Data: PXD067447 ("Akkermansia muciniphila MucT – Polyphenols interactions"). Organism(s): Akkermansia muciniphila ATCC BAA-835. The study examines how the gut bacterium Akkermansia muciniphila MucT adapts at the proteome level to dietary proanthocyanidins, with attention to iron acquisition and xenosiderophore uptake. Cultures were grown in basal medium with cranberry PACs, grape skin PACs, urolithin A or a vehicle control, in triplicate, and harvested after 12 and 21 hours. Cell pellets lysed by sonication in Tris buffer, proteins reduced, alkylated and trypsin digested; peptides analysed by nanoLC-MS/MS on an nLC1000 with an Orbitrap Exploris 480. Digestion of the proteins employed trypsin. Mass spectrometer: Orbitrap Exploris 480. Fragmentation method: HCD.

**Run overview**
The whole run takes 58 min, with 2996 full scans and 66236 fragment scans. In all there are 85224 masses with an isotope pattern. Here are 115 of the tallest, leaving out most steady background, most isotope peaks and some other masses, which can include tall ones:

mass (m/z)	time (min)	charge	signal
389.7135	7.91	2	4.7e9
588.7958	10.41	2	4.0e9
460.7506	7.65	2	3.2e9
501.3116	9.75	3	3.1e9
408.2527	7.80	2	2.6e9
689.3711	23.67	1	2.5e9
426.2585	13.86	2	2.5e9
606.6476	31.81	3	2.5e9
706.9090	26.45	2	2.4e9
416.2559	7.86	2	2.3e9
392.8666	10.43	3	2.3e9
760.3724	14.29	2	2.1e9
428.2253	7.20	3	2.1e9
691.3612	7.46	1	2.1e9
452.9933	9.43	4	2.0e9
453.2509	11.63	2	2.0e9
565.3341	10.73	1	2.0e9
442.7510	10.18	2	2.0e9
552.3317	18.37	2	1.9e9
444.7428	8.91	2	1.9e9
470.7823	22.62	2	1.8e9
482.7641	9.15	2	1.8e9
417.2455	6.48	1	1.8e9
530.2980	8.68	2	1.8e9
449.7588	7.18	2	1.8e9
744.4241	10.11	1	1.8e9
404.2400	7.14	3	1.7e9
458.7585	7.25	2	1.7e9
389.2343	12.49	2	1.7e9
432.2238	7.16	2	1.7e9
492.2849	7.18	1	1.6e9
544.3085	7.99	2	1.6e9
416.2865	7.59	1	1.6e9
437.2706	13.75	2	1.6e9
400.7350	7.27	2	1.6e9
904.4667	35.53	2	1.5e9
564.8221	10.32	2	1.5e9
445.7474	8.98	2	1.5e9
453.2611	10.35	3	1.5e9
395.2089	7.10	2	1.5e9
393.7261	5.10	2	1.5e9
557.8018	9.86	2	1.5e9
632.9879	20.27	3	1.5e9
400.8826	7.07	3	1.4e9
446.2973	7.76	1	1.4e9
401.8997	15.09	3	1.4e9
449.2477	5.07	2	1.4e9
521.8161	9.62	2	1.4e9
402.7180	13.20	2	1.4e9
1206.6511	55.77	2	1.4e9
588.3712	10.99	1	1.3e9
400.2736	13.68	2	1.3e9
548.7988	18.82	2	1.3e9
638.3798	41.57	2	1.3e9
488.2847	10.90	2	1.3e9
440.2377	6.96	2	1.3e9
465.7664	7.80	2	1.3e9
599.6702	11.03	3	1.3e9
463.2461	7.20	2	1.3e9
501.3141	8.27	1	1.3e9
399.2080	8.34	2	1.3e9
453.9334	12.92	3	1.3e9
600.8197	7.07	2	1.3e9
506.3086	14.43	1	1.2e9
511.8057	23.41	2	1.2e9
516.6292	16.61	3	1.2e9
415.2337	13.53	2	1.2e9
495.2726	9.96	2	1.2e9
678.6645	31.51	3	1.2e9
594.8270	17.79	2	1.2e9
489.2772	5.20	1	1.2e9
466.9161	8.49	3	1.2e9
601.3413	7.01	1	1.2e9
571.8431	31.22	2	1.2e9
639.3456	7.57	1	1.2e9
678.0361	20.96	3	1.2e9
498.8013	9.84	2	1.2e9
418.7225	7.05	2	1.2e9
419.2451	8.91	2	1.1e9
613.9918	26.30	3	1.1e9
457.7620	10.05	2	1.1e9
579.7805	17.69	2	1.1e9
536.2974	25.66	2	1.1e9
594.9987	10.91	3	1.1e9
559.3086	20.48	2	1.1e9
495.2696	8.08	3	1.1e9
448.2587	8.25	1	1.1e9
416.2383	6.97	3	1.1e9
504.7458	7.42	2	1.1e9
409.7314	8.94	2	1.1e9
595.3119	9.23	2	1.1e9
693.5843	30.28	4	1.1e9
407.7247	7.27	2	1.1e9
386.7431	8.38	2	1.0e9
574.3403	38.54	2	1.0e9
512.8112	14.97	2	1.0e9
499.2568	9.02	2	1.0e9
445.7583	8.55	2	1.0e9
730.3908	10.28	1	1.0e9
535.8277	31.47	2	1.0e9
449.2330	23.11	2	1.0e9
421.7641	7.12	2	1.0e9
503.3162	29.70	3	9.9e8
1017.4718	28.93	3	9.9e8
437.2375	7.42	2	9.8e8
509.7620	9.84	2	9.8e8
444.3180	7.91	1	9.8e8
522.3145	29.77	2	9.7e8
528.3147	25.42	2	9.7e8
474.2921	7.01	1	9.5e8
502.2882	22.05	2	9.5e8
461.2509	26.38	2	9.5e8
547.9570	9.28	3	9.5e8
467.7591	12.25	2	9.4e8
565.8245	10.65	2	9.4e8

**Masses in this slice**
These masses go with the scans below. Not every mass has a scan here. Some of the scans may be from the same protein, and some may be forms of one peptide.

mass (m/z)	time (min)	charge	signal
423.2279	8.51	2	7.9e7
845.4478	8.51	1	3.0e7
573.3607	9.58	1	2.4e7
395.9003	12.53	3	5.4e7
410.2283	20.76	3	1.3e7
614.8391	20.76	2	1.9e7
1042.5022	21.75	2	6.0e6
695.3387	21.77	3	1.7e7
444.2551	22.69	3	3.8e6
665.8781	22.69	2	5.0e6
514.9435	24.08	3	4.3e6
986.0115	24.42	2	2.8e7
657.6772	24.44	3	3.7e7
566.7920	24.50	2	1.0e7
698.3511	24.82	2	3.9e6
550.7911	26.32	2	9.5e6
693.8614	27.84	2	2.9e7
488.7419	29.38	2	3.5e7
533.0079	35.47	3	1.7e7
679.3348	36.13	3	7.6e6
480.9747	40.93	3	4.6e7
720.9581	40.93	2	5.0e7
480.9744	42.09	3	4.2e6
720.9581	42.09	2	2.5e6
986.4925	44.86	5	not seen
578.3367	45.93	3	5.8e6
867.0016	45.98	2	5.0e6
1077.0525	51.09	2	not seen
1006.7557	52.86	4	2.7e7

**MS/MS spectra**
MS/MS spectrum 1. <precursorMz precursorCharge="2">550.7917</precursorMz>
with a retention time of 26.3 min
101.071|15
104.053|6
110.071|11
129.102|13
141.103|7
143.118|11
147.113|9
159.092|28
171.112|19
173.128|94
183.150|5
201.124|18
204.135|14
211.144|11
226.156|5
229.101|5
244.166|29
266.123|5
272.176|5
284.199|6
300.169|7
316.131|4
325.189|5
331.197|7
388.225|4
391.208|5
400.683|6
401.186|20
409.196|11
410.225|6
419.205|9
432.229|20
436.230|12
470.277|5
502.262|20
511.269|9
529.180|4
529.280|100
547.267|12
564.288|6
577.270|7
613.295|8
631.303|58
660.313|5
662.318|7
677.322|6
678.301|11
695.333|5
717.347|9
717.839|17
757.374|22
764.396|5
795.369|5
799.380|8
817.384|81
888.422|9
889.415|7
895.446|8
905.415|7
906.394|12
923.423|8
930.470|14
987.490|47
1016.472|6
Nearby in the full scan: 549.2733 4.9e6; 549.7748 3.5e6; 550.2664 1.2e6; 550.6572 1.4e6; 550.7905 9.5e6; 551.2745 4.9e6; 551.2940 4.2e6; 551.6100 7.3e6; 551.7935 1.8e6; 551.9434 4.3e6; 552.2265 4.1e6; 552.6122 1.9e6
Peak annotations:
- 129.102: y1-H2O
- 143.118: a2
- 147.113: y1
- 159.092: Imm-W
- 171.112: b2
- 226.156: y2-H2O
- 244.166: y2
- 284.199: b3
- 331.197: y3
- 400.683: y7-NH3^2
- 409.196: y7^2
- 470.277: b4
- 502.262: y5
- 613.295: y6-H2O
- 631.303: y6
- 799.380: y7-H2O
- 817.384: y7
- 930.470: y8
- 987.490: y9
Likeliest peptide: LGLWENGSPK (prob. 99%)
Source protein: 4-alpha-glucanotransferase (Amuc_1621, B2ULZ7)
Likely also present: SLQGLHQMPMPPMGK, charge 3, m/z 551.28; its peaks: b2 201.124, y2 204.135, y4 432.229, y5 529.280, y7 757.374, b8 895.446, y9 1016.472

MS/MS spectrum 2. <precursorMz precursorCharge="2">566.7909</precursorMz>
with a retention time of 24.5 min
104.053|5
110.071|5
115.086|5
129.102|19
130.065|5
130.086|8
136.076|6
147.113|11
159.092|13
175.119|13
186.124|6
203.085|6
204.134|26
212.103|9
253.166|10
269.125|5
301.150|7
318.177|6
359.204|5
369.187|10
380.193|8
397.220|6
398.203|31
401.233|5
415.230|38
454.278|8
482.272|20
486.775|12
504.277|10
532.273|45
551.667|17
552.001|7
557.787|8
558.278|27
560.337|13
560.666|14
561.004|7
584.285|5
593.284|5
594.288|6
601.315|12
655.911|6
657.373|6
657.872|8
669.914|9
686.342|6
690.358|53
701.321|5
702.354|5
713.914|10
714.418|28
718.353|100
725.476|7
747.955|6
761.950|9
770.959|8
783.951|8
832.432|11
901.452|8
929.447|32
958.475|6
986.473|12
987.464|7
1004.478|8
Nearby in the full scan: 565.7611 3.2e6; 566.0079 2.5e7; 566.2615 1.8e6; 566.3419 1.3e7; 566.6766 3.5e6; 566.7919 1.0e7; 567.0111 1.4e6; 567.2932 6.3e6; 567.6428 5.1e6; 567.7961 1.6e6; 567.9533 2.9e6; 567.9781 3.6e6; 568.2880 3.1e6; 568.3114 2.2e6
Peak annotations:
- 104.053: Imm-M
- 129.102: y1-H2O
- 130.086: y1-NH3
- 147.113: y1
- 159.092: Imm-W
- 186.124: y2-H2O
- 204.134: y2
- 212.103: internal-PN
- 269.125: internal-PNG
- 301.150: y3-NH3
- 318.177: y3
- 397.220: y4-H2O
- 398.203: y4-NH3
- 401.233: b3
- 415.230: y4
- 504.277: a4
- 532.273: b4
- 557.787: parent-H2O^2
- 558.278: parent-NH3^2
- 584.285: y5-NH3
- 601.315: y5
- 690.358: a5
- 701.321: b5-NH3
- 718.353: b5
- 901.452: a7
- 929.447: b7
- 958.475: a8
- 986.473: b8
Likeliest peptide: RMLMWPNGK (prob. 99%)
Source protein: 4-alpha-glucanotransferase (Amuc_1621, B2ULZ7)

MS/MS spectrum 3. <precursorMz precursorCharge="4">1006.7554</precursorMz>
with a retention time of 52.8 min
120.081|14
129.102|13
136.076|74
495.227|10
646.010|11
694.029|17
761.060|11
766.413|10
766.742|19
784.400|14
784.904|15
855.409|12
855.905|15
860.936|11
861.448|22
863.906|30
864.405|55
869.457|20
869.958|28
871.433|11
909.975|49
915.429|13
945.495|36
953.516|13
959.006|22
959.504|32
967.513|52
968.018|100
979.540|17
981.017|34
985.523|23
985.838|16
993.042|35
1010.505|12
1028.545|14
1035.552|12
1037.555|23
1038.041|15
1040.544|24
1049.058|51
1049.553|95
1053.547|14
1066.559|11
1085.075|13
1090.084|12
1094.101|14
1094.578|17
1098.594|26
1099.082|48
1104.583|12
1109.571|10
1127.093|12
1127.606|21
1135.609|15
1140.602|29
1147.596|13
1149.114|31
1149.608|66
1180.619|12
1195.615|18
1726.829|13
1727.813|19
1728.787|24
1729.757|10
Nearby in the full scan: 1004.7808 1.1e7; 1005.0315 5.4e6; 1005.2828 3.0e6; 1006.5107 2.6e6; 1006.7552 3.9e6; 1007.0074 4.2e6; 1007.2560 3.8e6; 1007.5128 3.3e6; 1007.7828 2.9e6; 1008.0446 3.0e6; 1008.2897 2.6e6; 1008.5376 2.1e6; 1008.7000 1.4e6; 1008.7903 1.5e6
Peak annotations: no ion series assigned
Likeliest peptide: none found

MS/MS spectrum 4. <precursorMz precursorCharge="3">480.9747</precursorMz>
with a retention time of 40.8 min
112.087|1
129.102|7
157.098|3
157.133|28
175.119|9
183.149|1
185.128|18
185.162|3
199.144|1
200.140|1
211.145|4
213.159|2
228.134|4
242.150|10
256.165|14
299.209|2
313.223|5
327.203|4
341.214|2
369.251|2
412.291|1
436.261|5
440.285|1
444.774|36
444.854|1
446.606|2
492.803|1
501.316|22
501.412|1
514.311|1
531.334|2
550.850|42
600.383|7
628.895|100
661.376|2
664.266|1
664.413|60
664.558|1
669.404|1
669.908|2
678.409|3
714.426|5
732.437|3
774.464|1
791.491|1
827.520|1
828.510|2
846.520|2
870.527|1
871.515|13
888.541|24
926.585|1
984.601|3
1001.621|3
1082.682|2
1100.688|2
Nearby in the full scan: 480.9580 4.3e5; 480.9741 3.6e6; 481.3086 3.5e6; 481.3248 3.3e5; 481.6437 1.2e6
Peak annotations:
- 112.087: Imm-R-NH3
- 129.102: internal-GV-CO
- 157.098: internal-GV
- 157.133: a2
- 175.119: y1
- 183.149: internal-LP-CO
- 185.128: b2
- 199.144: internal-VV
- 211.145: internal-LP
- 213.159: internal-VL
- 228.134: internal-AGV
- 242.150: b3
- 256.165: internal-GVV
- 313.223: a4
- 327.203: internal-AGVV
- 341.214: b4
- 369.251: internal-GVVL
- 412.291: a5
- 436.261: y7-NH3^2
- 440.285: b5
- 444.774: y7^2
- 492.803: y8-NH3^2
- 501.316: y8^2
- 514.311: y4-NH3
- 531.334: y4
- 550.850: y9^2
- 600.383: y10^2
- 628.895: y11^2
- 661.376: y5-NH3
- 664.413: y12^2
- 678.409: y5
- 714.426: internal-PLFSLR
- 774.464: y6-NH3
- 791.491: y6
- 870.527: y7-H2O
- 871.515: y7-NH3
- 888.541: y7
- 984.601: y8-NH3
- 1001.621: y8
- 1082.682: y9-H2O
- 1100.688: y9
Likeliest peptide: LAGVVLPLFSLRR (prob. 99%)
Source protein: 4-alpha-glucanotransferase (Amuc_1621, B2ULZ7)

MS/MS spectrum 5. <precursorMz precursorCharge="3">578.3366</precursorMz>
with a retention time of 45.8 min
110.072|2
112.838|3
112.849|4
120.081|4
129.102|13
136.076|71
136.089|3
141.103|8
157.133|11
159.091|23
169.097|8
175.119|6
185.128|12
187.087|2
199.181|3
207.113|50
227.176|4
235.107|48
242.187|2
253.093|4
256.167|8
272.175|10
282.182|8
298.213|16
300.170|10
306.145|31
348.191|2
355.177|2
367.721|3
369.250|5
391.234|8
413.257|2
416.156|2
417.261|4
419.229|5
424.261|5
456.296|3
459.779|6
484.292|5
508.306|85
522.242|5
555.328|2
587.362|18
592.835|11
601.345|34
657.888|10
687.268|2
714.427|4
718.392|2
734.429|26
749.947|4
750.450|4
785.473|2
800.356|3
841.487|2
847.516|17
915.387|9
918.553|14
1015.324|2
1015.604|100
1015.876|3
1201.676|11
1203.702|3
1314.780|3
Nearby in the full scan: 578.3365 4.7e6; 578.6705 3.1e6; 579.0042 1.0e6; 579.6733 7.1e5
Peak annotations:
- 120.081: Imm-F
- 136.076: Imm-Y
- 141.103: internal-PA-CO
- 157.133: internal-AI-CO
- 159.091: Imm-W
- 169.097: internal-PA
- 175.119: y1
- 185.128: internal-AI
- 199.181: internal-IL-CO
- 207.113: a2
- 227.176: internal-IL
- 235.107: b2
- 256.167: internal-AAI
- 272.175: internal-LW-CO
- 282.182: internal-PAL
- 298.213: internal-AIL
- 300.170: internal-LW
- 306.145: b3
- 355.177: internal-WPA
- 367.721: y6^2
- 369.250: internal-AAIL
- 391.234: a4
- 413.257: internal-ILW
- 417.261: y3
- 419.229: b4
- 424.261: y7^2
- 459.779: y8^2
- 484.292: internal-AILW
- 508.306: y9^2
- 587.362: y5
- 592.835: y10-NH3^2
- 601.345: y10^2
- 657.888: y11^2
- 714.427: y12^2
- 718.392: b6
- 734.429: y6
- 749.947: y13^2
- 750.450: y13^2 M+1
- 785.473: y14^2
- 847.516: y7
- 918.553: y8
- 1015.604: y9
- 1201.676: y10
Likeliest peptide: YAAILWPALFGINKR (prob. 99%)
Source protein: 4-alpha-glucanotransferase (Amuc_1621, B2ULZ7)

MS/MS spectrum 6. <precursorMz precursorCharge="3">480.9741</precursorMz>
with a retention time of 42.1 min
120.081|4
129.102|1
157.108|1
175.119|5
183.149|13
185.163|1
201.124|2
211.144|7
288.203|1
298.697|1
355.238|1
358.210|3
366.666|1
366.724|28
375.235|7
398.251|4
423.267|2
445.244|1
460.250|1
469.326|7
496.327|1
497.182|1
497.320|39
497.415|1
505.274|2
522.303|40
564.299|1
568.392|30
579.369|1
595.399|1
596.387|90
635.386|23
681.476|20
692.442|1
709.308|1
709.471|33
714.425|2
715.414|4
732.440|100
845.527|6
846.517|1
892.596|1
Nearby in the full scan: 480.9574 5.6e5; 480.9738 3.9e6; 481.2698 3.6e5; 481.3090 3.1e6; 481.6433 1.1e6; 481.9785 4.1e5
Peak annotations:
- 120.081: Imm-F
- 157.108: y1-H2O
- 175.119: y1
- 183.149: internal-LP-CO
- 201.124: internal-SL
- 211.144: internal-LP
- 288.203: y2
- 298.697: b6^2
- 355.238: b7^2
- 358.210: y3-NH3
- 366.724: y6^2
- 375.235: y3
- 398.251: b4
- 423.267: y7^2
- 445.244: internal-PLFS
- 469.326: a5
- 497.320: b5
- 505.274: y4-NH3
- 522.303: y4
- 568.392: a6
- 596.387: b6
- 635.386: y5
- 681.476: a7
- 692.442: b7-NH3
- 709.471: b7
- 714.425: y6-H2O
- 715.414: y6-NH3
- 732.440: y6
- 845.527: y7
Likeliest peptide: RLAGVVLPLFSLR (prob. 99%)
Source protein: 4-alpha-glucanotransferase (Amuc_1621, B2ULZ7)

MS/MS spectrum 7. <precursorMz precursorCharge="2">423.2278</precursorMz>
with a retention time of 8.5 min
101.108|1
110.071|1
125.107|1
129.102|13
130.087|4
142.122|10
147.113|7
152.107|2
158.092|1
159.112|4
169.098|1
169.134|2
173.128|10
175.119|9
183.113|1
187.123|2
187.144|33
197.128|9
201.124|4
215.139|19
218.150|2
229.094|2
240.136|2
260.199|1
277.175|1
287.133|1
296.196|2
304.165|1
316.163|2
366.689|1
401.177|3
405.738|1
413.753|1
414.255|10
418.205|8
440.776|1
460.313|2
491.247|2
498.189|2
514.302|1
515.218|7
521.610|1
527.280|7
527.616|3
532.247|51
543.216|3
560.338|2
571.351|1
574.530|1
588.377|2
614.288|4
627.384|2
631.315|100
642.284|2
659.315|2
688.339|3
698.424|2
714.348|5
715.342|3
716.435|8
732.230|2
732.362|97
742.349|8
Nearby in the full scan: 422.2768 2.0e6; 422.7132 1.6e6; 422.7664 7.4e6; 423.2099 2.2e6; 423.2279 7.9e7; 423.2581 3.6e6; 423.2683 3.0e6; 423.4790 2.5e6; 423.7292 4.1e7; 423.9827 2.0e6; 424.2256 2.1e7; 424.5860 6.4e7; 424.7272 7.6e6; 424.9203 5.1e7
Peak annotations:
- 158.092: y1-NH3
- 173.128: internal-TV-CO
- 175.119: y1
- 183.113: internal-TV-H2O
- 187.144: a2
- 197.128: b2-H2O
- 201.124: internal-TV
- 215.139: b2
- 229.094: internal-NN
- 287.133: y2-NH3
- 296.196: b3-H2O
- 316.163: y5^2
- 366.689: y6^2
- 401.177: y3-NH3
- 418.205: y3
- 515.218: y4-NH3
- 532.247: y4
- 614.288: y5-NH3
- 631.315: y5
- 714.348: y6-H2O
- 715.342: y6-NH3
- 732.362: y6
Likeliest peptide: ITVNNER (prob. 99%)
Source protein: 4-alpha-glucanotransferase (Amuc_1621, B2ULZ7)

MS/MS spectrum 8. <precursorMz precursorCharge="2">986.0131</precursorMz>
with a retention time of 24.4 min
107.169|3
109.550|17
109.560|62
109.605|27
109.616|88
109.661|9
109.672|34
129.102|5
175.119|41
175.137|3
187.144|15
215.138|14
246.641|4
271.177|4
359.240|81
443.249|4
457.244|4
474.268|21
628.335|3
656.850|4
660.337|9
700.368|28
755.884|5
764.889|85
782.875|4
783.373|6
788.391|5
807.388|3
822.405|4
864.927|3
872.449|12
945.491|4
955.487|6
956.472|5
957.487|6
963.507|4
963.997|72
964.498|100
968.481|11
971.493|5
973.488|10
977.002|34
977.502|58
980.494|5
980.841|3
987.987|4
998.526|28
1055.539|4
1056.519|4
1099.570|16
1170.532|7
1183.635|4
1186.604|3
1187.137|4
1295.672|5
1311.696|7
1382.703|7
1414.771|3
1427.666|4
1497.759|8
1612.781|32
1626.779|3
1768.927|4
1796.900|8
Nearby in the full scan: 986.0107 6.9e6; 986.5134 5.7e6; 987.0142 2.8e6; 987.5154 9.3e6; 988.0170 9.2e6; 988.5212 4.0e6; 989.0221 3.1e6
Peak annotations:
- 175.119: y1
- 187.144: a2
- 215.138: b2
- 271.177: y2-NH3
- 359.240: y3
- 443.249: b4
- 457.244: y4-NH3
- 474.268: y4
- 628.335: y11^2
- 656.850: y12^2
- 660.337: y6
- 700.368: y13^2
- 755.884: y14-H2O^2
- 764.889: y14^2
- 788.391: y7
- 822.405: y15^2
- 872.449: b8
- 955.487: b9-H2O
- 956.472: b9-NH3
- 973.488: b9
- 977.002: parent-H2O^2
- 977.502: parent-NH3^2
- 998.526: y9
- 1099.570: y10
- 1183.635: b11
- 1295.672: y12-NH3
- 1311.696: b12
- 1382.703: y13-NH3
- 1497.759: b14
- 1612.781: b15
- 1626.779: y15-NH3
- 1796.900: b17
Likeliest peptide: TIIDESGRTPLQGEDAIR (prob. 99%)
Source protein: 4-alpha-glucanotransferase (Amuc_1621, B2ULZ7)

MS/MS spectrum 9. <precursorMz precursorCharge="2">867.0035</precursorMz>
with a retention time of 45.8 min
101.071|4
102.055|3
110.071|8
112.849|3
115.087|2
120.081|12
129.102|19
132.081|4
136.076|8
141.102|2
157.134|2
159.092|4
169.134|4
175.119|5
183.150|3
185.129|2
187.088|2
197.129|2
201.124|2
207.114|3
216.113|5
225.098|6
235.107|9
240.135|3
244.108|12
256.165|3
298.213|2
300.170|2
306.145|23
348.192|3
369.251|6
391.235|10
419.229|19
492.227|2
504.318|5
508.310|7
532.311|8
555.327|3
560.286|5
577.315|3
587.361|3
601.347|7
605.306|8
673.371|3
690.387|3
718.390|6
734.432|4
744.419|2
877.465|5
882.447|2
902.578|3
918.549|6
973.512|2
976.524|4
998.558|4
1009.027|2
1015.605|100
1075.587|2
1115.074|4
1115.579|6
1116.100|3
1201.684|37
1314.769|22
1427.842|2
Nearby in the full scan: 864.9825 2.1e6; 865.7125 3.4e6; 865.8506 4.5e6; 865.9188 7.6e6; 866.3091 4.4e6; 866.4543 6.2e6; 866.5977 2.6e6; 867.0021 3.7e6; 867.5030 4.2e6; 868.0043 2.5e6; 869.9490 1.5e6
The same neutral mass as scan 5, at another charge and at about the same time. The peaks in common include that scan's y1, y5, y6, y8, y9, y9^2, y10 and y10^2.
Peak annotations:
- 120.081: Imm-F
- 136.076: Imm-Y
- 157.134: internal-AI-CO
- 159.092: Imm-W
- 175.119: y1
- 185.129: internal-AI
- 207.114: a2
- 235.107: b2
- 256.165: internal-AAI
- 298.213: internal-AIL
- 300.170: internal-LW
- 306.145: b3
- 369.251: internal-AAIL
- 391.235: a4
- 419.229: b4
- 504.318: a5
- 508.310: y9^2
- 532.311: b5
- 587.361: y5
- 601.347: y10^2
- 718.390: b6
- 734.432: y6
- 918.549: y8
- 1015.605: y9
- 1201.684: y10
- 1314.769: y11
- 1427.842: y12
Likeliest peptide: YAAILWPALFGINKR (prob. 99%)
Source protein: 4-alpha-glucanotransferase (Amuc_1621, B2ULZ7)

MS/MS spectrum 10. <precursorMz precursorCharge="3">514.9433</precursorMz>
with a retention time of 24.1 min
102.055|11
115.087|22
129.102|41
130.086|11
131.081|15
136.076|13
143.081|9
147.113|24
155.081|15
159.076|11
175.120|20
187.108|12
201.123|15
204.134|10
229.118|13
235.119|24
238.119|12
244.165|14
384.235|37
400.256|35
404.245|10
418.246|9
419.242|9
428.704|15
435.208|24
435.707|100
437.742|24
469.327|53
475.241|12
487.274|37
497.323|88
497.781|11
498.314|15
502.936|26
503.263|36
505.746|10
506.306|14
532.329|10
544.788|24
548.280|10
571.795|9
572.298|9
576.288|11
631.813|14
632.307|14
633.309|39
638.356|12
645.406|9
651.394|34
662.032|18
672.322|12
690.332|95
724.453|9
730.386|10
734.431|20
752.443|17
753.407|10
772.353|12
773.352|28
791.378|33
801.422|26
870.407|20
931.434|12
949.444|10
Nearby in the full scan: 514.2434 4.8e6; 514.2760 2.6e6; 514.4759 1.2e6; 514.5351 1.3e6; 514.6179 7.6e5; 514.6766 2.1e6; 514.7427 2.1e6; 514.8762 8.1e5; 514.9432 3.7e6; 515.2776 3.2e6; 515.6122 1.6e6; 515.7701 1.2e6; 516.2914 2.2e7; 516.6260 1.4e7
Peak annotations:
- 175.120: y1
- 384.235: b3
- 418.246: b8-H2O^2
- 469.327: a4
- 475.241: y3
- 497.323: b4
- 576.288: y4
- 633.309: y5
- 651.394: b6
- 672.322: y6-H2O
- 690.332: y6
- 734.431: b7-H2O
- 752.443: b7
- 791.378: y7
- 931.434: y9-H2O
- 949.444: y9
Likeliest peptide: RLNIPGTTGGTNWR (prob. 99%)
Source protein: 4-alpha-glucanotransferase (Amuc_1621, B2ULZ7)

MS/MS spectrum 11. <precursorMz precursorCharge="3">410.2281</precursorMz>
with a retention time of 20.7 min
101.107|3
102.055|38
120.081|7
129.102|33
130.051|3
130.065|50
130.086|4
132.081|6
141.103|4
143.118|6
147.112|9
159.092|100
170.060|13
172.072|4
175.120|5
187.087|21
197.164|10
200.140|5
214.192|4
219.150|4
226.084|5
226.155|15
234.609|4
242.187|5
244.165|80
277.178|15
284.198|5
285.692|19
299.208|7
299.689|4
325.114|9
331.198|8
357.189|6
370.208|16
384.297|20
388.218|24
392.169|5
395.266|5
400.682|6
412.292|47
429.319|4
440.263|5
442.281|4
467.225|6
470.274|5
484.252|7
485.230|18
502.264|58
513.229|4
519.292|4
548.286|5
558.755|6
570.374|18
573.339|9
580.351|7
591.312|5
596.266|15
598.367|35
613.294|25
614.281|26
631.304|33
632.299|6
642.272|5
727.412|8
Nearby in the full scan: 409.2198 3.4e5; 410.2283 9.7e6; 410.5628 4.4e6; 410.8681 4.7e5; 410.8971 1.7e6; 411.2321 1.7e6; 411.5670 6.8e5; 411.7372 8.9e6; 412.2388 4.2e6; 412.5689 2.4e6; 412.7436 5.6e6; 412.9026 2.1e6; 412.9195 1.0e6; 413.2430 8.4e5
Against scan 1, this peptide measures about 128.09 Da heavier. Shared peaks include scan 1's y1, y2, y3, y5 and y6. Shifted by that mass: scan 1's b2 to 299.208 (b3 here), b3 to 412.292 (b4 here), b4 to 598.367 (b5 here).
Peak annotations:
- 101.107: a1
- 102.055: Imm-E
- 129.102: y1-H2O
- 130.086: y1-NH3
- 141.103: b3-H2O^2
- 147.112: y1
- 159.092: Imm-W
- 172.072: internal-NG
- 214.192: a2
- 226.155: y2-H2O
- 242.187: b2
- 244.165: y2
- 284.198: internal-LGL
- 299.208: b3
- 299.689: b5^2
- 331.198: y3
- 357.189: internal-GLW
- 370.208: y4-H2O
- 384.297: a4
- 388.218: y4
- 395.266: b4-NH3
- 400.682: y7-NH3^2
- 412.292: b4
- 470.274: internal-LGLW
- 484.252: y5-H2O
- 485.230: y5-NH3
- 502.264: y5
- 570.374: a5
- 598.367: b5
- 613.294: y6-H2O
- 614.281: y6-NH3
- 631.304: y6
- 727.412: b6
Likeliest peptide: KLGLWENGSPK (prob. 99%)
Source protein: 4-alpha-glucanotransferase (Amuc_1621, B2ULZ7)

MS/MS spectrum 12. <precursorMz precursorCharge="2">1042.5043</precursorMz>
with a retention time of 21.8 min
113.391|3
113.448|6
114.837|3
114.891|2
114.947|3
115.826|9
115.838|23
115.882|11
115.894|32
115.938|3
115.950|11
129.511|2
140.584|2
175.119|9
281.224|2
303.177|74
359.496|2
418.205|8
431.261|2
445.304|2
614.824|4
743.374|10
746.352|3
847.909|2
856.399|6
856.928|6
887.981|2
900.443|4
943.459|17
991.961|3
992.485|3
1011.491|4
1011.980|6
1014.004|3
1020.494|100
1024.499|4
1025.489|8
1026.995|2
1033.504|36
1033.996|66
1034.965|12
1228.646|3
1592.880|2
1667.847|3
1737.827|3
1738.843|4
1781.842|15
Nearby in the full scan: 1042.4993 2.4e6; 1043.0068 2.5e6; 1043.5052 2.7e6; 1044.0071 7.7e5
Peak annotations:
- 175.119: y1
- 303.177: y3
- 418.205: y4
- 614.824: y11^2
- 743.374: y13^2
- 746.352: y7
- 847.909: y15-NH3^2
- 943.459: y17^2
- 1033.504: parent-H2O^2
- 1033.996: parent-NH3^2
- 1228.646: y11
- 1781.842: b16
Likeliest peptide: TPSSPEQENIVRQAEDGAR (prob. 90%)
Source protein: 4-alpha-glucanotransferase (Amuc_1621, B2ULZ7)

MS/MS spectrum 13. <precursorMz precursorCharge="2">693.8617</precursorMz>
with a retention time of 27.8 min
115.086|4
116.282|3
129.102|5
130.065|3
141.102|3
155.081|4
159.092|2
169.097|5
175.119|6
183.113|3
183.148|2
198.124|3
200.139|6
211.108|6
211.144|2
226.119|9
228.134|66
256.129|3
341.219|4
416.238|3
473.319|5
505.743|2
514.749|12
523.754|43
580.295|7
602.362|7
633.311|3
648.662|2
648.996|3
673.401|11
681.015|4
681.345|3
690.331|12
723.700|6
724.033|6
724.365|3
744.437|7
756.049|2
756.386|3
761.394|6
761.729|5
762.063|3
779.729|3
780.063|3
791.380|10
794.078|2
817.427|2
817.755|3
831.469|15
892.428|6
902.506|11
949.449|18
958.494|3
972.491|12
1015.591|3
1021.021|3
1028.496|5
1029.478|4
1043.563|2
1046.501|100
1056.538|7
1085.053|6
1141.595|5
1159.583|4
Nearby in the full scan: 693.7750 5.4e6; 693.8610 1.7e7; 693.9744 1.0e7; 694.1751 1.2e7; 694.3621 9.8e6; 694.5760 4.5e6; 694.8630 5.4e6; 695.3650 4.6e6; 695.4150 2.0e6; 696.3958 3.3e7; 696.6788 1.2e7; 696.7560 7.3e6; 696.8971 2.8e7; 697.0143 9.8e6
Compared with scan 10, this peptide measures about 156.10 Da lighter. The peaks in common include scan 10's y1, y5, y6, y7 and y9. Moved by the same mass: scan 10's b3 to 228.134 (b2 here), b4 to 341.219 (b3 here).
Peak annotations:
- 155.081: internal-PG
- 159.092: Imm-W
- 175.119: y1
- 200.139: a2
- 211.108: b2-NH3
- 228.134: b2
- 256.129: internal-PGT
- 341.219: b3
- 514.749: y10-H2O^2
- 523.754: y10^2
- 580.295: y11^2
- 633.311: y5
- 690.331: y6
- 791.380: y7
- 892.428: y8
- 949.449: y9
- 1028.496: y10-H2O
- 1029.478: y10-NH3
- 1046.501: y10
- 1159.583: y11
Likeliest peptide: LNIPGTTGGTNWR (prob. 99%)
Source protein: 4-alpha-glucanotransferase (Amuc_1621, B2ULZ7)
Likely also present: IPQPVIRTDAEAPHRPSTWEPALASAAEAVKR, charge 5, m/z 693.78; its peaks: b2 211.144, y4 473.319, y5 602.362, y6 673.401, y7 744.437, y8 831.469, y9 902.506, y10 1015.591

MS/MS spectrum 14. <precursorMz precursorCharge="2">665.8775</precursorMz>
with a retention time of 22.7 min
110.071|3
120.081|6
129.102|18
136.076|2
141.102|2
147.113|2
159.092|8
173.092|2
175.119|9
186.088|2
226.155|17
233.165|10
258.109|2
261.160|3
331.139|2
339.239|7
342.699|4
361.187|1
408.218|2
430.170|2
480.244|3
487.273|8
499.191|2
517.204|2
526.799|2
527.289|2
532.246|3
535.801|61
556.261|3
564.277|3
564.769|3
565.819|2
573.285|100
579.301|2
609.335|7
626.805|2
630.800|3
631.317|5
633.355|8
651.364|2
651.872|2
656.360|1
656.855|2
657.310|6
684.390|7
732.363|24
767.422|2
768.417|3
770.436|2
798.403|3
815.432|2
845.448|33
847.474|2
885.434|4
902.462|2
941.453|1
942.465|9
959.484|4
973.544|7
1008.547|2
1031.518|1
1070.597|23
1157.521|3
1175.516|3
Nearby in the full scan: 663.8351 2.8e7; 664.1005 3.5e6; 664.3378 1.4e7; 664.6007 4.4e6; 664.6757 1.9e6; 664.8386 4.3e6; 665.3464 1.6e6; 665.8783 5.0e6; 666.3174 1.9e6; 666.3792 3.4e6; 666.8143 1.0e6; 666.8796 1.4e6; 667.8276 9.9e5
Relative to scan 7, this peptide measures about 485.30 Da heavier. Shared peaks include that scan's y1, y4, y5 and y6. Moved by the same mass, divided by the ion's charge: that scan's y6^2 to 609.335 (y10^2 here).
Peak annotations:
- 120.081: Imm-F
- 175.119: y1
- 226.155: internal-PK
- 233.165: a2
- 261.160: b2
- 339.239: internal-PKI
- 487.273: y8^2
- 526.799: y9-H2O^2
- 527.289: y9-NH3^2
- 532.246: y4
- 535.801: y9^2
- 609.335: y10^2
- 631.317: y5
- 732.363: y6
- 845.448: y7
- 973.544: y8
- 1070.597: y9
Likeliest peptide: LFPKITVNNER (prob. 99%)
Source protein: 4-alpha-glucanotransferase (Amuc_1621, B2ULZ7)

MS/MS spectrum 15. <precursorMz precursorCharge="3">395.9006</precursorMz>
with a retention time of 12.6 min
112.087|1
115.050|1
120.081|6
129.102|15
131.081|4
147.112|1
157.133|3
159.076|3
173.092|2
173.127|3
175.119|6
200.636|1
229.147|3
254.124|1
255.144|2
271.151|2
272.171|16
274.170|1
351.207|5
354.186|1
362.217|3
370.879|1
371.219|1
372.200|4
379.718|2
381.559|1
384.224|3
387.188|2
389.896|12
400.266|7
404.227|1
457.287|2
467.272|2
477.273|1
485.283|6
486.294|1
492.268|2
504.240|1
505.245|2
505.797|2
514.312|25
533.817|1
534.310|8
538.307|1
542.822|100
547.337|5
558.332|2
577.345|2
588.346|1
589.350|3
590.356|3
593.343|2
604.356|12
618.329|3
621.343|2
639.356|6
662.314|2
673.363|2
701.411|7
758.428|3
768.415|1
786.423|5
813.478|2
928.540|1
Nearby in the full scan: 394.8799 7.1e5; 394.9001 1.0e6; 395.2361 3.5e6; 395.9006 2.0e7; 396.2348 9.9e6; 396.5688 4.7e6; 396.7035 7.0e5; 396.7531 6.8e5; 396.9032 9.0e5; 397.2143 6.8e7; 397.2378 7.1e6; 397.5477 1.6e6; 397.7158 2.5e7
Peak annotations:
- 112.087: Imm-R-NH3
- 115.050: internal-GG
- 120.081: Imm-F
- 131.081: a2
- 159.076: b2
- 175.119: y1
- 200.636: y3^2
- 255.144: y2-NH3
- 271.151: internal-GGR
- 272.171: y2
- 274.170: y4^2
- 351.207: y6^2
- 354.186: b4-H2O
- 362.217: y10^3
- 372.200: b4
- 389.896: parent-H2O^3
- 400.266: y3
- 457.287: a5
- 467.272: b5-H2O
- 485.283: b5
- 505.797: y9-NH3^2
- 514.312: y9^2
- 534.310: y10-NH3^2
- 542.822: y10^2
- 547.337: y4
- 593.343: parent^2
- 604.356: y5
- 621.343: b7-H2O
- 639.356: b7
- 701.411: y6
- 758.428: a8
- 768.415: b8-H2O
- 786.423: b8
Likeliest peptide: TGGRLPGFKPR (prob. 99%)
Source protein: 4-alpha-glucanotransferase (Amuc_1621, B2ULZ7)

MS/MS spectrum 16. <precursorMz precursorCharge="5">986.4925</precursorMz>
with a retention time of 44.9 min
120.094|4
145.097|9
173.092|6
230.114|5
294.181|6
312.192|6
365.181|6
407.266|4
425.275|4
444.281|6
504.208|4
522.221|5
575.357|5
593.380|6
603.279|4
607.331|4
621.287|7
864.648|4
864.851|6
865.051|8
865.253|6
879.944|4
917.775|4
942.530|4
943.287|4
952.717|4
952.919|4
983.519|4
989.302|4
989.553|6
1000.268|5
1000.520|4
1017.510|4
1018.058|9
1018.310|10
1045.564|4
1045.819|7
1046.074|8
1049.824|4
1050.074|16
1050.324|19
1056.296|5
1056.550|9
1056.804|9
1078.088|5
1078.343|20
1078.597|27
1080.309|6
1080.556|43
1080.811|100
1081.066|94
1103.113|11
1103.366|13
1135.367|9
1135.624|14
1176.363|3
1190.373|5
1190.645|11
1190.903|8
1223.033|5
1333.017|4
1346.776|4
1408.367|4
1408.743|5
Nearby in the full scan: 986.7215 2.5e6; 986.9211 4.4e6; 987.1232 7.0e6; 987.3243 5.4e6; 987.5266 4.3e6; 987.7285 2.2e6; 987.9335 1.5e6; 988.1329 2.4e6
Peak annotations: no ion series assigned
Likeliest peptide: unidentified

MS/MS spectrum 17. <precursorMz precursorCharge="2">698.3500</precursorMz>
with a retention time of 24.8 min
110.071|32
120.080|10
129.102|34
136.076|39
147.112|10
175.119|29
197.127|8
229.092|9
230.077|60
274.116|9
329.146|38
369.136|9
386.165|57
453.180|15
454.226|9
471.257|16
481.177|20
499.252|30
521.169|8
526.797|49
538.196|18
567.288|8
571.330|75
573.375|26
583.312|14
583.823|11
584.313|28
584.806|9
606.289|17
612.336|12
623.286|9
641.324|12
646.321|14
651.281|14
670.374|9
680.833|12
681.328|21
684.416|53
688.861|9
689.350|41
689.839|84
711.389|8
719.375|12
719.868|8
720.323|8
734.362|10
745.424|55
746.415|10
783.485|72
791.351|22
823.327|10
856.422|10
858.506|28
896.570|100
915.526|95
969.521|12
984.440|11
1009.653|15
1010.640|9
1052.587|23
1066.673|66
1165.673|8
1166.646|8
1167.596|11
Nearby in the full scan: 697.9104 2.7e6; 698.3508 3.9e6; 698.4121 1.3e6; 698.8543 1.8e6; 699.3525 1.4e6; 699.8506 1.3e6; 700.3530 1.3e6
Peak annotations:
- 110.071: Imm-H
- 175.119: y1
- 229.092: b2
- 481.177: b4
- 521.169: b5-NH3
- 526.797: y10^2
- 538.196: b5
- 573.375: y5
- 584.313: y11^2
- 623.286: a6
- 641.324: y12^2
- 651.281: b6
- 689.350: parent-H2O^2
- 689.839: parent-NH3^2
- 745.424: y7
- 823.327: b8
- 858.506: y8
- 915.526: y9
- 1052.587: y10
- 1167.596: y11
Likeliest peptide: NNDHGIGDLTALR (prob. 99%)
Source protein: 4-alpha-glucanotransferase (Amuc_1621, B2ULZ7)
Likely also present: NDVGIIVLPNGRK, charge 2, m/z 697.91; its peaks: y1 147.112, b2 230.077, b3 329.146, b4 386.165, b5 499.252, y5 571.330, b6 612.336, y6 684.416, y7 783.485, y8 896.570, y9 1009.653, y10 1066.673

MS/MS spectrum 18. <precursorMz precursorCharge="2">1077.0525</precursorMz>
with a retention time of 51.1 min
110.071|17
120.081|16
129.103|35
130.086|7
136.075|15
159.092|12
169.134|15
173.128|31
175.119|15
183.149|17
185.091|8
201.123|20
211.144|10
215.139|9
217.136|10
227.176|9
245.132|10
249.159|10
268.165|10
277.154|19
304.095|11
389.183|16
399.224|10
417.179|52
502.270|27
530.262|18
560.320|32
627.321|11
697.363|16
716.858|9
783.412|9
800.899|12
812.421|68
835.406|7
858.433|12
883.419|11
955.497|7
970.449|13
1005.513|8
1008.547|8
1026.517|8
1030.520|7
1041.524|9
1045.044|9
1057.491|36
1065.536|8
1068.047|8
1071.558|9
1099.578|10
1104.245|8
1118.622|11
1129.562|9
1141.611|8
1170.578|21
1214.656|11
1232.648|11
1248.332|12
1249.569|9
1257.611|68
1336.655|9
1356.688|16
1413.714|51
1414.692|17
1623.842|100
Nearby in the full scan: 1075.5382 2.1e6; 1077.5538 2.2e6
Peak annotations:
- 120.081: Imm-F
- 173.128: internal-SL-CO
- 175.119: y1
- 183.149: internal-IP-CO
- 201.123: internal-SL
- 211.144: internal-IP
- 217.136: a2
- 245.132: b2
- 268.165: internal-PIG
- 304.095: internal-MGD
- 389.183: a4
- 417.179: b4
- 502.270: a5
- 530.262: b5
- 627.321: b6
- 697.363: y5
- 812.421: y15^2
- 883.419: y7
- 970.449: y8
- 1057.491: y9
- 1068.047: parent-H2O^2
- 1170.578: y10
- 1257.611: y11
- 1356.688: y12
- 1413.714: y13
- 1623.842: y15
Likeliest peptide: LMGDIPIGVSLSSADVFFER (prob. 99%)
Source protein: 4-alpha-glucanotransferase (Amuc_1621, B2ULZ7)

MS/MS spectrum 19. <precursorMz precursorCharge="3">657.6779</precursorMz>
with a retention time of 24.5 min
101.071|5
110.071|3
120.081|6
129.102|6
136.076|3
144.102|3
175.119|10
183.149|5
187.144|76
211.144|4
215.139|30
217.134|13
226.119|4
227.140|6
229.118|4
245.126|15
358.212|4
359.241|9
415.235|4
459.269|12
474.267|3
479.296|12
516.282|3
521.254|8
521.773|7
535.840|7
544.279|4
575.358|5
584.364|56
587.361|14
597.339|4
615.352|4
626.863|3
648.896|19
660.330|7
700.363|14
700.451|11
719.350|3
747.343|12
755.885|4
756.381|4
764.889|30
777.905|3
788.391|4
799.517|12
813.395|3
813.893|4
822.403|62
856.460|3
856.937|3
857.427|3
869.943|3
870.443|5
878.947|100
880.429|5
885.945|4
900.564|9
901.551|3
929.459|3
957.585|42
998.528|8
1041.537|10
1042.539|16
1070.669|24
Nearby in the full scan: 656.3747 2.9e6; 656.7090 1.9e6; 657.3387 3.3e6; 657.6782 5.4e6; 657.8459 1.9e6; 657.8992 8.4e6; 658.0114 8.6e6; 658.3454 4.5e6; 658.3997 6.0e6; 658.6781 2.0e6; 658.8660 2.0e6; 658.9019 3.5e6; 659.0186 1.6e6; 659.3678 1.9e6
Same neutral mass as scan 8, in a different charge state and at about the same time. Recurring here: scan 8's y3, y4, y6, y7, y9, y13^2, y14^2 and y15^2.
Peak annotations:
- 101.071: Imm-Q
- 175.119: y1
- 183.149: internal-PL-CO
- 187.144: a2
- 211.144: internal-PL
- 215.139: b2
- 229.118: internal-ID
- 359.241: y3
- 474.267: y4
- 660.330: y6
- 700.363: y13^2
- 755.885: y14-H2O^2
- 756.381: y14-NH3^2
- 764.889: y14^2
- 788.391: y7
- 813.395: y15-H2O^2
- 813.893: y15-NH3^2
- 822.403: y15^2
- 869.943: y16-H2O^2
- 870.443: y16-H2O^2 M+1
- 878.947: y16^2
- 998.528: y9
Likeliest peptide: TIIDESGRTPLQGEDAIR (prob. 99%)
Source protein: 4-alpha-glucanotransferase (Amuc_1621, B2ULZ7)
Likely also present: FPIGTVIKGQVR, charge 2, m/z 657.90; its peaks: b2 245.126, b3 358.212, b4 415.235, y4 459.269, b5 516.282, y5 587.361, b6 615.352, y6 700.451, y7 799.517, y8 900.564, y9 957.585, y10 1070.669

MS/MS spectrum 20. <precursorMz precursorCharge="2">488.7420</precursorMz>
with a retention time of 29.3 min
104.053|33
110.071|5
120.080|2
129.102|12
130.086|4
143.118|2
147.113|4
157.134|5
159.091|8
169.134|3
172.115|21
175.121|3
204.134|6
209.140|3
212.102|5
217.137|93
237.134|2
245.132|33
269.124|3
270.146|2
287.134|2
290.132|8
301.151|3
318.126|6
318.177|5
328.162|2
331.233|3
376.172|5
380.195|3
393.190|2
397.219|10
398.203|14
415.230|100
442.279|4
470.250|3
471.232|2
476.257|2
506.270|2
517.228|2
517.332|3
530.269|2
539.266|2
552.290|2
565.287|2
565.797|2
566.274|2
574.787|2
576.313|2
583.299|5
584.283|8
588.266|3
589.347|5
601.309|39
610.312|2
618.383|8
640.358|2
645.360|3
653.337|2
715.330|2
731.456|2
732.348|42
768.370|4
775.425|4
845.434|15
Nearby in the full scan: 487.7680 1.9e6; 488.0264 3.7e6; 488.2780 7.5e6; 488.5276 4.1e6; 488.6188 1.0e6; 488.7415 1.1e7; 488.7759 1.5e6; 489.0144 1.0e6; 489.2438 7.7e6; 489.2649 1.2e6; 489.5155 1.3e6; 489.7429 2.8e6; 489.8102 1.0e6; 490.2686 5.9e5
Compared with scan 2, the neutral mass is about 156.10 Da lighter. Recurring here: that scan's y1, y2, y3, y4 and y5. Shifted by that mass: that scan's b3 to 245.132 (b2 here), b4 to 376.172 (b3 here).
Peak annotations:
- 104.053: Imm-M
- 129.102: y1-H2O
- 130.086: y1-NH3
- 147.113: y1
- 159.091: Imm-W
- 204.134: y2
- 212.102: internal-PN
- 217.137: a2
- 245.132: b2
- 269.124: internal-PNG
- 290.132: internal-MW-CO
- 301.151: y3-NH3
- 318.126: internal-MW
- 318.177: y3
- 376.172: b3
- 397.219: y4-H2O
- 398.203: y4-NH3
- 415.230: y4
- 584.283: y5-NH3
- 601.309: y5
- 732.348: y6
- 845.434: y7
Likeliest peptide: MLMWPNGK (prob. 99%)
Source protein: 4-alpha-glucanotransferase (Amuc_1621, B2ULZ7)

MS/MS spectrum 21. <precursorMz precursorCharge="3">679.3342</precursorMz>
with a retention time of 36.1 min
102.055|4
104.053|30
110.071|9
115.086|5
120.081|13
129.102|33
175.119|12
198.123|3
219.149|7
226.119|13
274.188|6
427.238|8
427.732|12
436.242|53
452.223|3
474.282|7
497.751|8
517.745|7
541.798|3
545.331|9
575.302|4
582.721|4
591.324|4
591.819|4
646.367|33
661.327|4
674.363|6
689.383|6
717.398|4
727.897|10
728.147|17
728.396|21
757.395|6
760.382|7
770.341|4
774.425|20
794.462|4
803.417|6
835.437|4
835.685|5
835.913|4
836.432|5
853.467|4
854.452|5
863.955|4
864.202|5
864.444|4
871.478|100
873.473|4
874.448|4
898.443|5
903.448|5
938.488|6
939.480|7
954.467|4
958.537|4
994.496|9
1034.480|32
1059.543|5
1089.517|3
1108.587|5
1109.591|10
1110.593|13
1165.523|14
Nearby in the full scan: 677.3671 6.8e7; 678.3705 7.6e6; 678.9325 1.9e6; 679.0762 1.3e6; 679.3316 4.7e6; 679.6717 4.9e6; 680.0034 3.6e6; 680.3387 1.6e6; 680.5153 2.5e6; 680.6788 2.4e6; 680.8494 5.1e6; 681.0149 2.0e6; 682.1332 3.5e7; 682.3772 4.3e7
Peak annotations:
- 102.055: Imm-E
- 104.053: Imm-M
- 120.081: Imm-F
- 175.119: y1
- 198.123: internal-PQ-CO
- 226.119: internal-PQ
- 427.238: y7-H2O^2
- 427.732: y7-NH3^2
- 436.242: y7^2
- 474.282: y3
- 517.745: b10^2
- 575.302: b5
- 646.367: y5
- 674.363: b6
- 757.395: y6-NH3
- 774.425: y6
- 803.417: b7
- 853.467: y7-H2O
- 854.452: y7-NH3
- 871.478: y7
- 874.448: b8
- 1034.480: b10
- 1059.543: y9
- 1165.523: b11
Likeliest peptide: MPFKAVEACGMPQTAWLR (prob. 99%)
Source protein: 4-alpha-glucanotransferase (Amuc_1621, B2ULZ7)

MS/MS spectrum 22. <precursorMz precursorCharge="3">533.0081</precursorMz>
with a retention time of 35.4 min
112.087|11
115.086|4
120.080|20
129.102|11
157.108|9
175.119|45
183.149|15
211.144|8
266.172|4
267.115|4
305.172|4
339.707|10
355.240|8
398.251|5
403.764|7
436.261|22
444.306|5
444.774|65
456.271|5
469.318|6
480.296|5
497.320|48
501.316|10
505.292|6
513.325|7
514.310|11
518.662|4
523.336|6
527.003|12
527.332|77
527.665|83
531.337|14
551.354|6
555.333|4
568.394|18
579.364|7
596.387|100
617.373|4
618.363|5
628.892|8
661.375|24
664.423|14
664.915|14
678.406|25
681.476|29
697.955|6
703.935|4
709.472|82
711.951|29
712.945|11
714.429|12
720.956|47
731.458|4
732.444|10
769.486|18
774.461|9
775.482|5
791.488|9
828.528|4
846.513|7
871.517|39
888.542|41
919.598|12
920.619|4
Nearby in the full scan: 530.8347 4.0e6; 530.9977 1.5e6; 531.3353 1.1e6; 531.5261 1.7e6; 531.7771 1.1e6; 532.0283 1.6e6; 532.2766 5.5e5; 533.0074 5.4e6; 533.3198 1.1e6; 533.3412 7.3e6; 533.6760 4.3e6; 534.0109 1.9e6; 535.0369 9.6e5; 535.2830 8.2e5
Compared with scan 4, the neutral mass is about 156.10 Da heavier. Shared peaks include that scan's y1, y4, y5, y6, y7, y7^2, y8^2 and y11^2. Shifted by that mass: scan 4's b3 to 398.251 (b4 here), b4 to 497.320 (b5 here), b5 to 596.387 (b6 here).
Peak annotations:
- 112.087: Imm-R-NH3
- 120.080: Imm-F
- 157.108: y1-H2O
- 175.119: y1
- 183.149: internal-LP-CO
- 211.144: internal-LP
- 266.172: y4^2
- 339.707: y5^2
- 355.240: b7^2
- 398.251: b4
- 403.764: b8^2
- 436.261: y7-NH3^2
- 444.306: y3
- 444.774: y7^2
- 480.296: b5-NH3
- 497.320: b5
- 501.316: y8^2
- 513.325: y4-H2O
- 514.310: y4-NH3
- 527.003: parent-H2O^3
- 527.332: parent-NH3^3
- 527.665: parent-NH3^3 M+1
- 531.337: y4
- 568.394: a6
- 579.364: b6-NH3
- 596.387: b6
- 628.892: y11^2
- 661.375: y5-NH3
- 678.406: y5
- 681.476: a7
- 709.472: b7
- 711.951: b13^2
- 714.429: internal-PLFSLR
- 720.956: y13^2
- 774.461: y6-NH3
- 791.488: y6
- 871.517: y7-NH3
- 888.542: y7
Likeliest peptide: RLAGVVLPLFSLRR (prob. 99%)
Source protein: 4-alpha-glucanotransferase (Amuc_1621, B2ULZ7)

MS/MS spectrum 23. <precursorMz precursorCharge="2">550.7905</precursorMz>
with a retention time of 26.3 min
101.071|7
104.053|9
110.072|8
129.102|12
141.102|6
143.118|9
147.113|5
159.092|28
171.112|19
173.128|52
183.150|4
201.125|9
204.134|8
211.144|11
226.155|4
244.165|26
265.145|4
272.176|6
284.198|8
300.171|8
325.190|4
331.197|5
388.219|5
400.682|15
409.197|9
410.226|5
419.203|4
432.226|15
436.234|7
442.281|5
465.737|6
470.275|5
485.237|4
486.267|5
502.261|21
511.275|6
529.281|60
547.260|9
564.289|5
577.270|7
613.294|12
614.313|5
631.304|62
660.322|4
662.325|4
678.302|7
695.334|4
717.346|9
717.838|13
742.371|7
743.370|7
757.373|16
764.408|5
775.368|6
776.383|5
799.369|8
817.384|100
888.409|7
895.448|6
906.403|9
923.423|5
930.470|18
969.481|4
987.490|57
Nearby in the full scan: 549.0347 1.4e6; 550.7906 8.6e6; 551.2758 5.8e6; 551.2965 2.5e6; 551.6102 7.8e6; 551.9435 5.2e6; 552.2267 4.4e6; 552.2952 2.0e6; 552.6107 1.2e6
Same precursor as scan 1 and at about the same time. The peaks in common include scan 1's y2, y3, y5, y6, y7, y7^2, y8 and y9.
Peak annotations:
- 129.102: y1-H2O
- 143.118: a2
- 147.113: y1
- 159.092: Imm-W
- 171.112: b2
- 226.155: y2-H2O
- 244.165: y2
- 272.176: internal-LW-CO
- 284.198: b3
- 300.171: internal-LW
- 331.197: y3
- 388.219: y4
- 400.682: y7-NH3^2
- 409.197: y7^2
- 442.281: a4
- 465.737: y8^2
- 470.275: b4
- 485.237: y5-NH3
- 502.261: y5
- 613.294: y6-H2O
- 631.304: y6
- 799.369: y7-H2O
- 817.384: y7
- 930.470: y8
- 969.481: y9-H2O
- 987.490: y9
Likeliest peptide: LGLWENGSPK (prob. 99%)
Source protein: 4-alpha-glucanotransferase (Amuc_1621, B2ULZ7)
Likely also present: SLQGLHQMPMPPMGK, charge 3, m/z 551.28; its peaks: b2 201.125, y2 204.134, y4 432.226, y5 529.281, y6 660.322, y7 757.373, b7 764.408, y8 888.409, b8 895.448

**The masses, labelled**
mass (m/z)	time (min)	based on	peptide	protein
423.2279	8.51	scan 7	ITVNNER	4-alpha-glucanotransferase (B2ULZ7)
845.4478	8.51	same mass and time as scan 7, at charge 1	ITVNNER	4-alpha-glucanotransferase (B2ULZ7)
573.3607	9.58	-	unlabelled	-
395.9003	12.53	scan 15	TGGRLPGFKPR	4-alpha-glucanotransferase (B2ULZ7)
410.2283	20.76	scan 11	KLGLWENGSPK	4-alpha-glucanotransferase (B2ULZ7)
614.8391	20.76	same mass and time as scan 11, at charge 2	KLGLWENGSPK	4-alpha-glucanotransferase (B2ULZ7)
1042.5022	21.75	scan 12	TPSSPEQENIVRQAEDGAR	4-alpha-glucanotransferase (B2ULZ7)
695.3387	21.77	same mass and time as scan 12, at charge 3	TPSSPEQENIVRQAEDGAR	4-alpha-glucanotransferase (B2ULZ7)
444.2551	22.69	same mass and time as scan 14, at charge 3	LFPKITVNNER	4-alpha-glucanotransferase (B2ULZ7)
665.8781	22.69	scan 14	LFPKITVNNER	4-alpha-glucanotransferase (B2ULZ7)
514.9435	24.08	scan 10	RLNIPGTTGGTNWR	4-alpha-glucanotransferase (B2ULZ7)
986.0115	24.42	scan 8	TIIDESGRTPLQGEDAIR	4-alpha-glucanotransferase (B2ULZ7)
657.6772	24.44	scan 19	TIIDESGRTPLQGEDAIR	4-alpha-glucanotransferase (B2ULZ7)
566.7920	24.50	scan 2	RMLMWPNGK	4-alpha-glucanotransferase (B2ULZ7)
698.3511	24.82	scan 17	NNDHGIGDLTALR	4-alpha-glucanotransferase (B2ULZ7)
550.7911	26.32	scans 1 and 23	LGLWENGSPK	4-alpha-glucanotransferase (B2ULZ7)
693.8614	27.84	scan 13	LNIPGTTGGTNWR	4-alpha-glucanotransferase (B2ULZ7)
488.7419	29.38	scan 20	MLMWPNGK	4-alpha-glucanotransferase (B2ULZ7)
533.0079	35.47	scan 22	RLAGVVLPLFSLRR	4-alpha-glucanotransferase (B2ULZ7)
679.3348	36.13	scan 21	MPFKAVEACGMPQTAWLR	4-alpha-glucanotransferase (B2ULZ7)
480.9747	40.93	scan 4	LAGVVLPLFSLRR	4-alpha-glucanotransferase (B2ULZ7)
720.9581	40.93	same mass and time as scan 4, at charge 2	LAGVVLPLFSLRR	4-alpha-glucanotransferase (B2ULZ7)
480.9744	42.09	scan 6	RLAGVVLPLFSLR	4-alpha-glucanotransferase (B2ULZ7)
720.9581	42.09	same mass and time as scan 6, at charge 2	RLAGVVLPLFSLR	4-alpha-glucanotransferase (B2ULZ7)
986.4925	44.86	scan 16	unlabelled	-
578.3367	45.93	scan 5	YAAILWPALFGINKR	4-alpha-glucanotransferase (B2ULZ7)
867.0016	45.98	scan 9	YAAILWPALFGINKR	4-alpha-glucanotransferase (B2ULZ7)
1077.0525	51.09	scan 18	LMGDIPIGVSLSSADVFFER	4-alpha-glucanotransferase (B2ULZ7)
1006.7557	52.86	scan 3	unlabelled	-

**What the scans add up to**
- Scans 1, 2, 4, 5, 6, 7, 8, 9, 10, 11, 12, 13, 14, 15, 17, 18, 19, 20, 21, 22 and 23: 18 peptides of 4-alpha-glucanotransferase (Amuc_1621, B2ULZ7). These scans cover residues 9-35, 224-243, 341-351, 457-486, 525-552, 555-590, 599-609 and 613-621 of its 623 residues.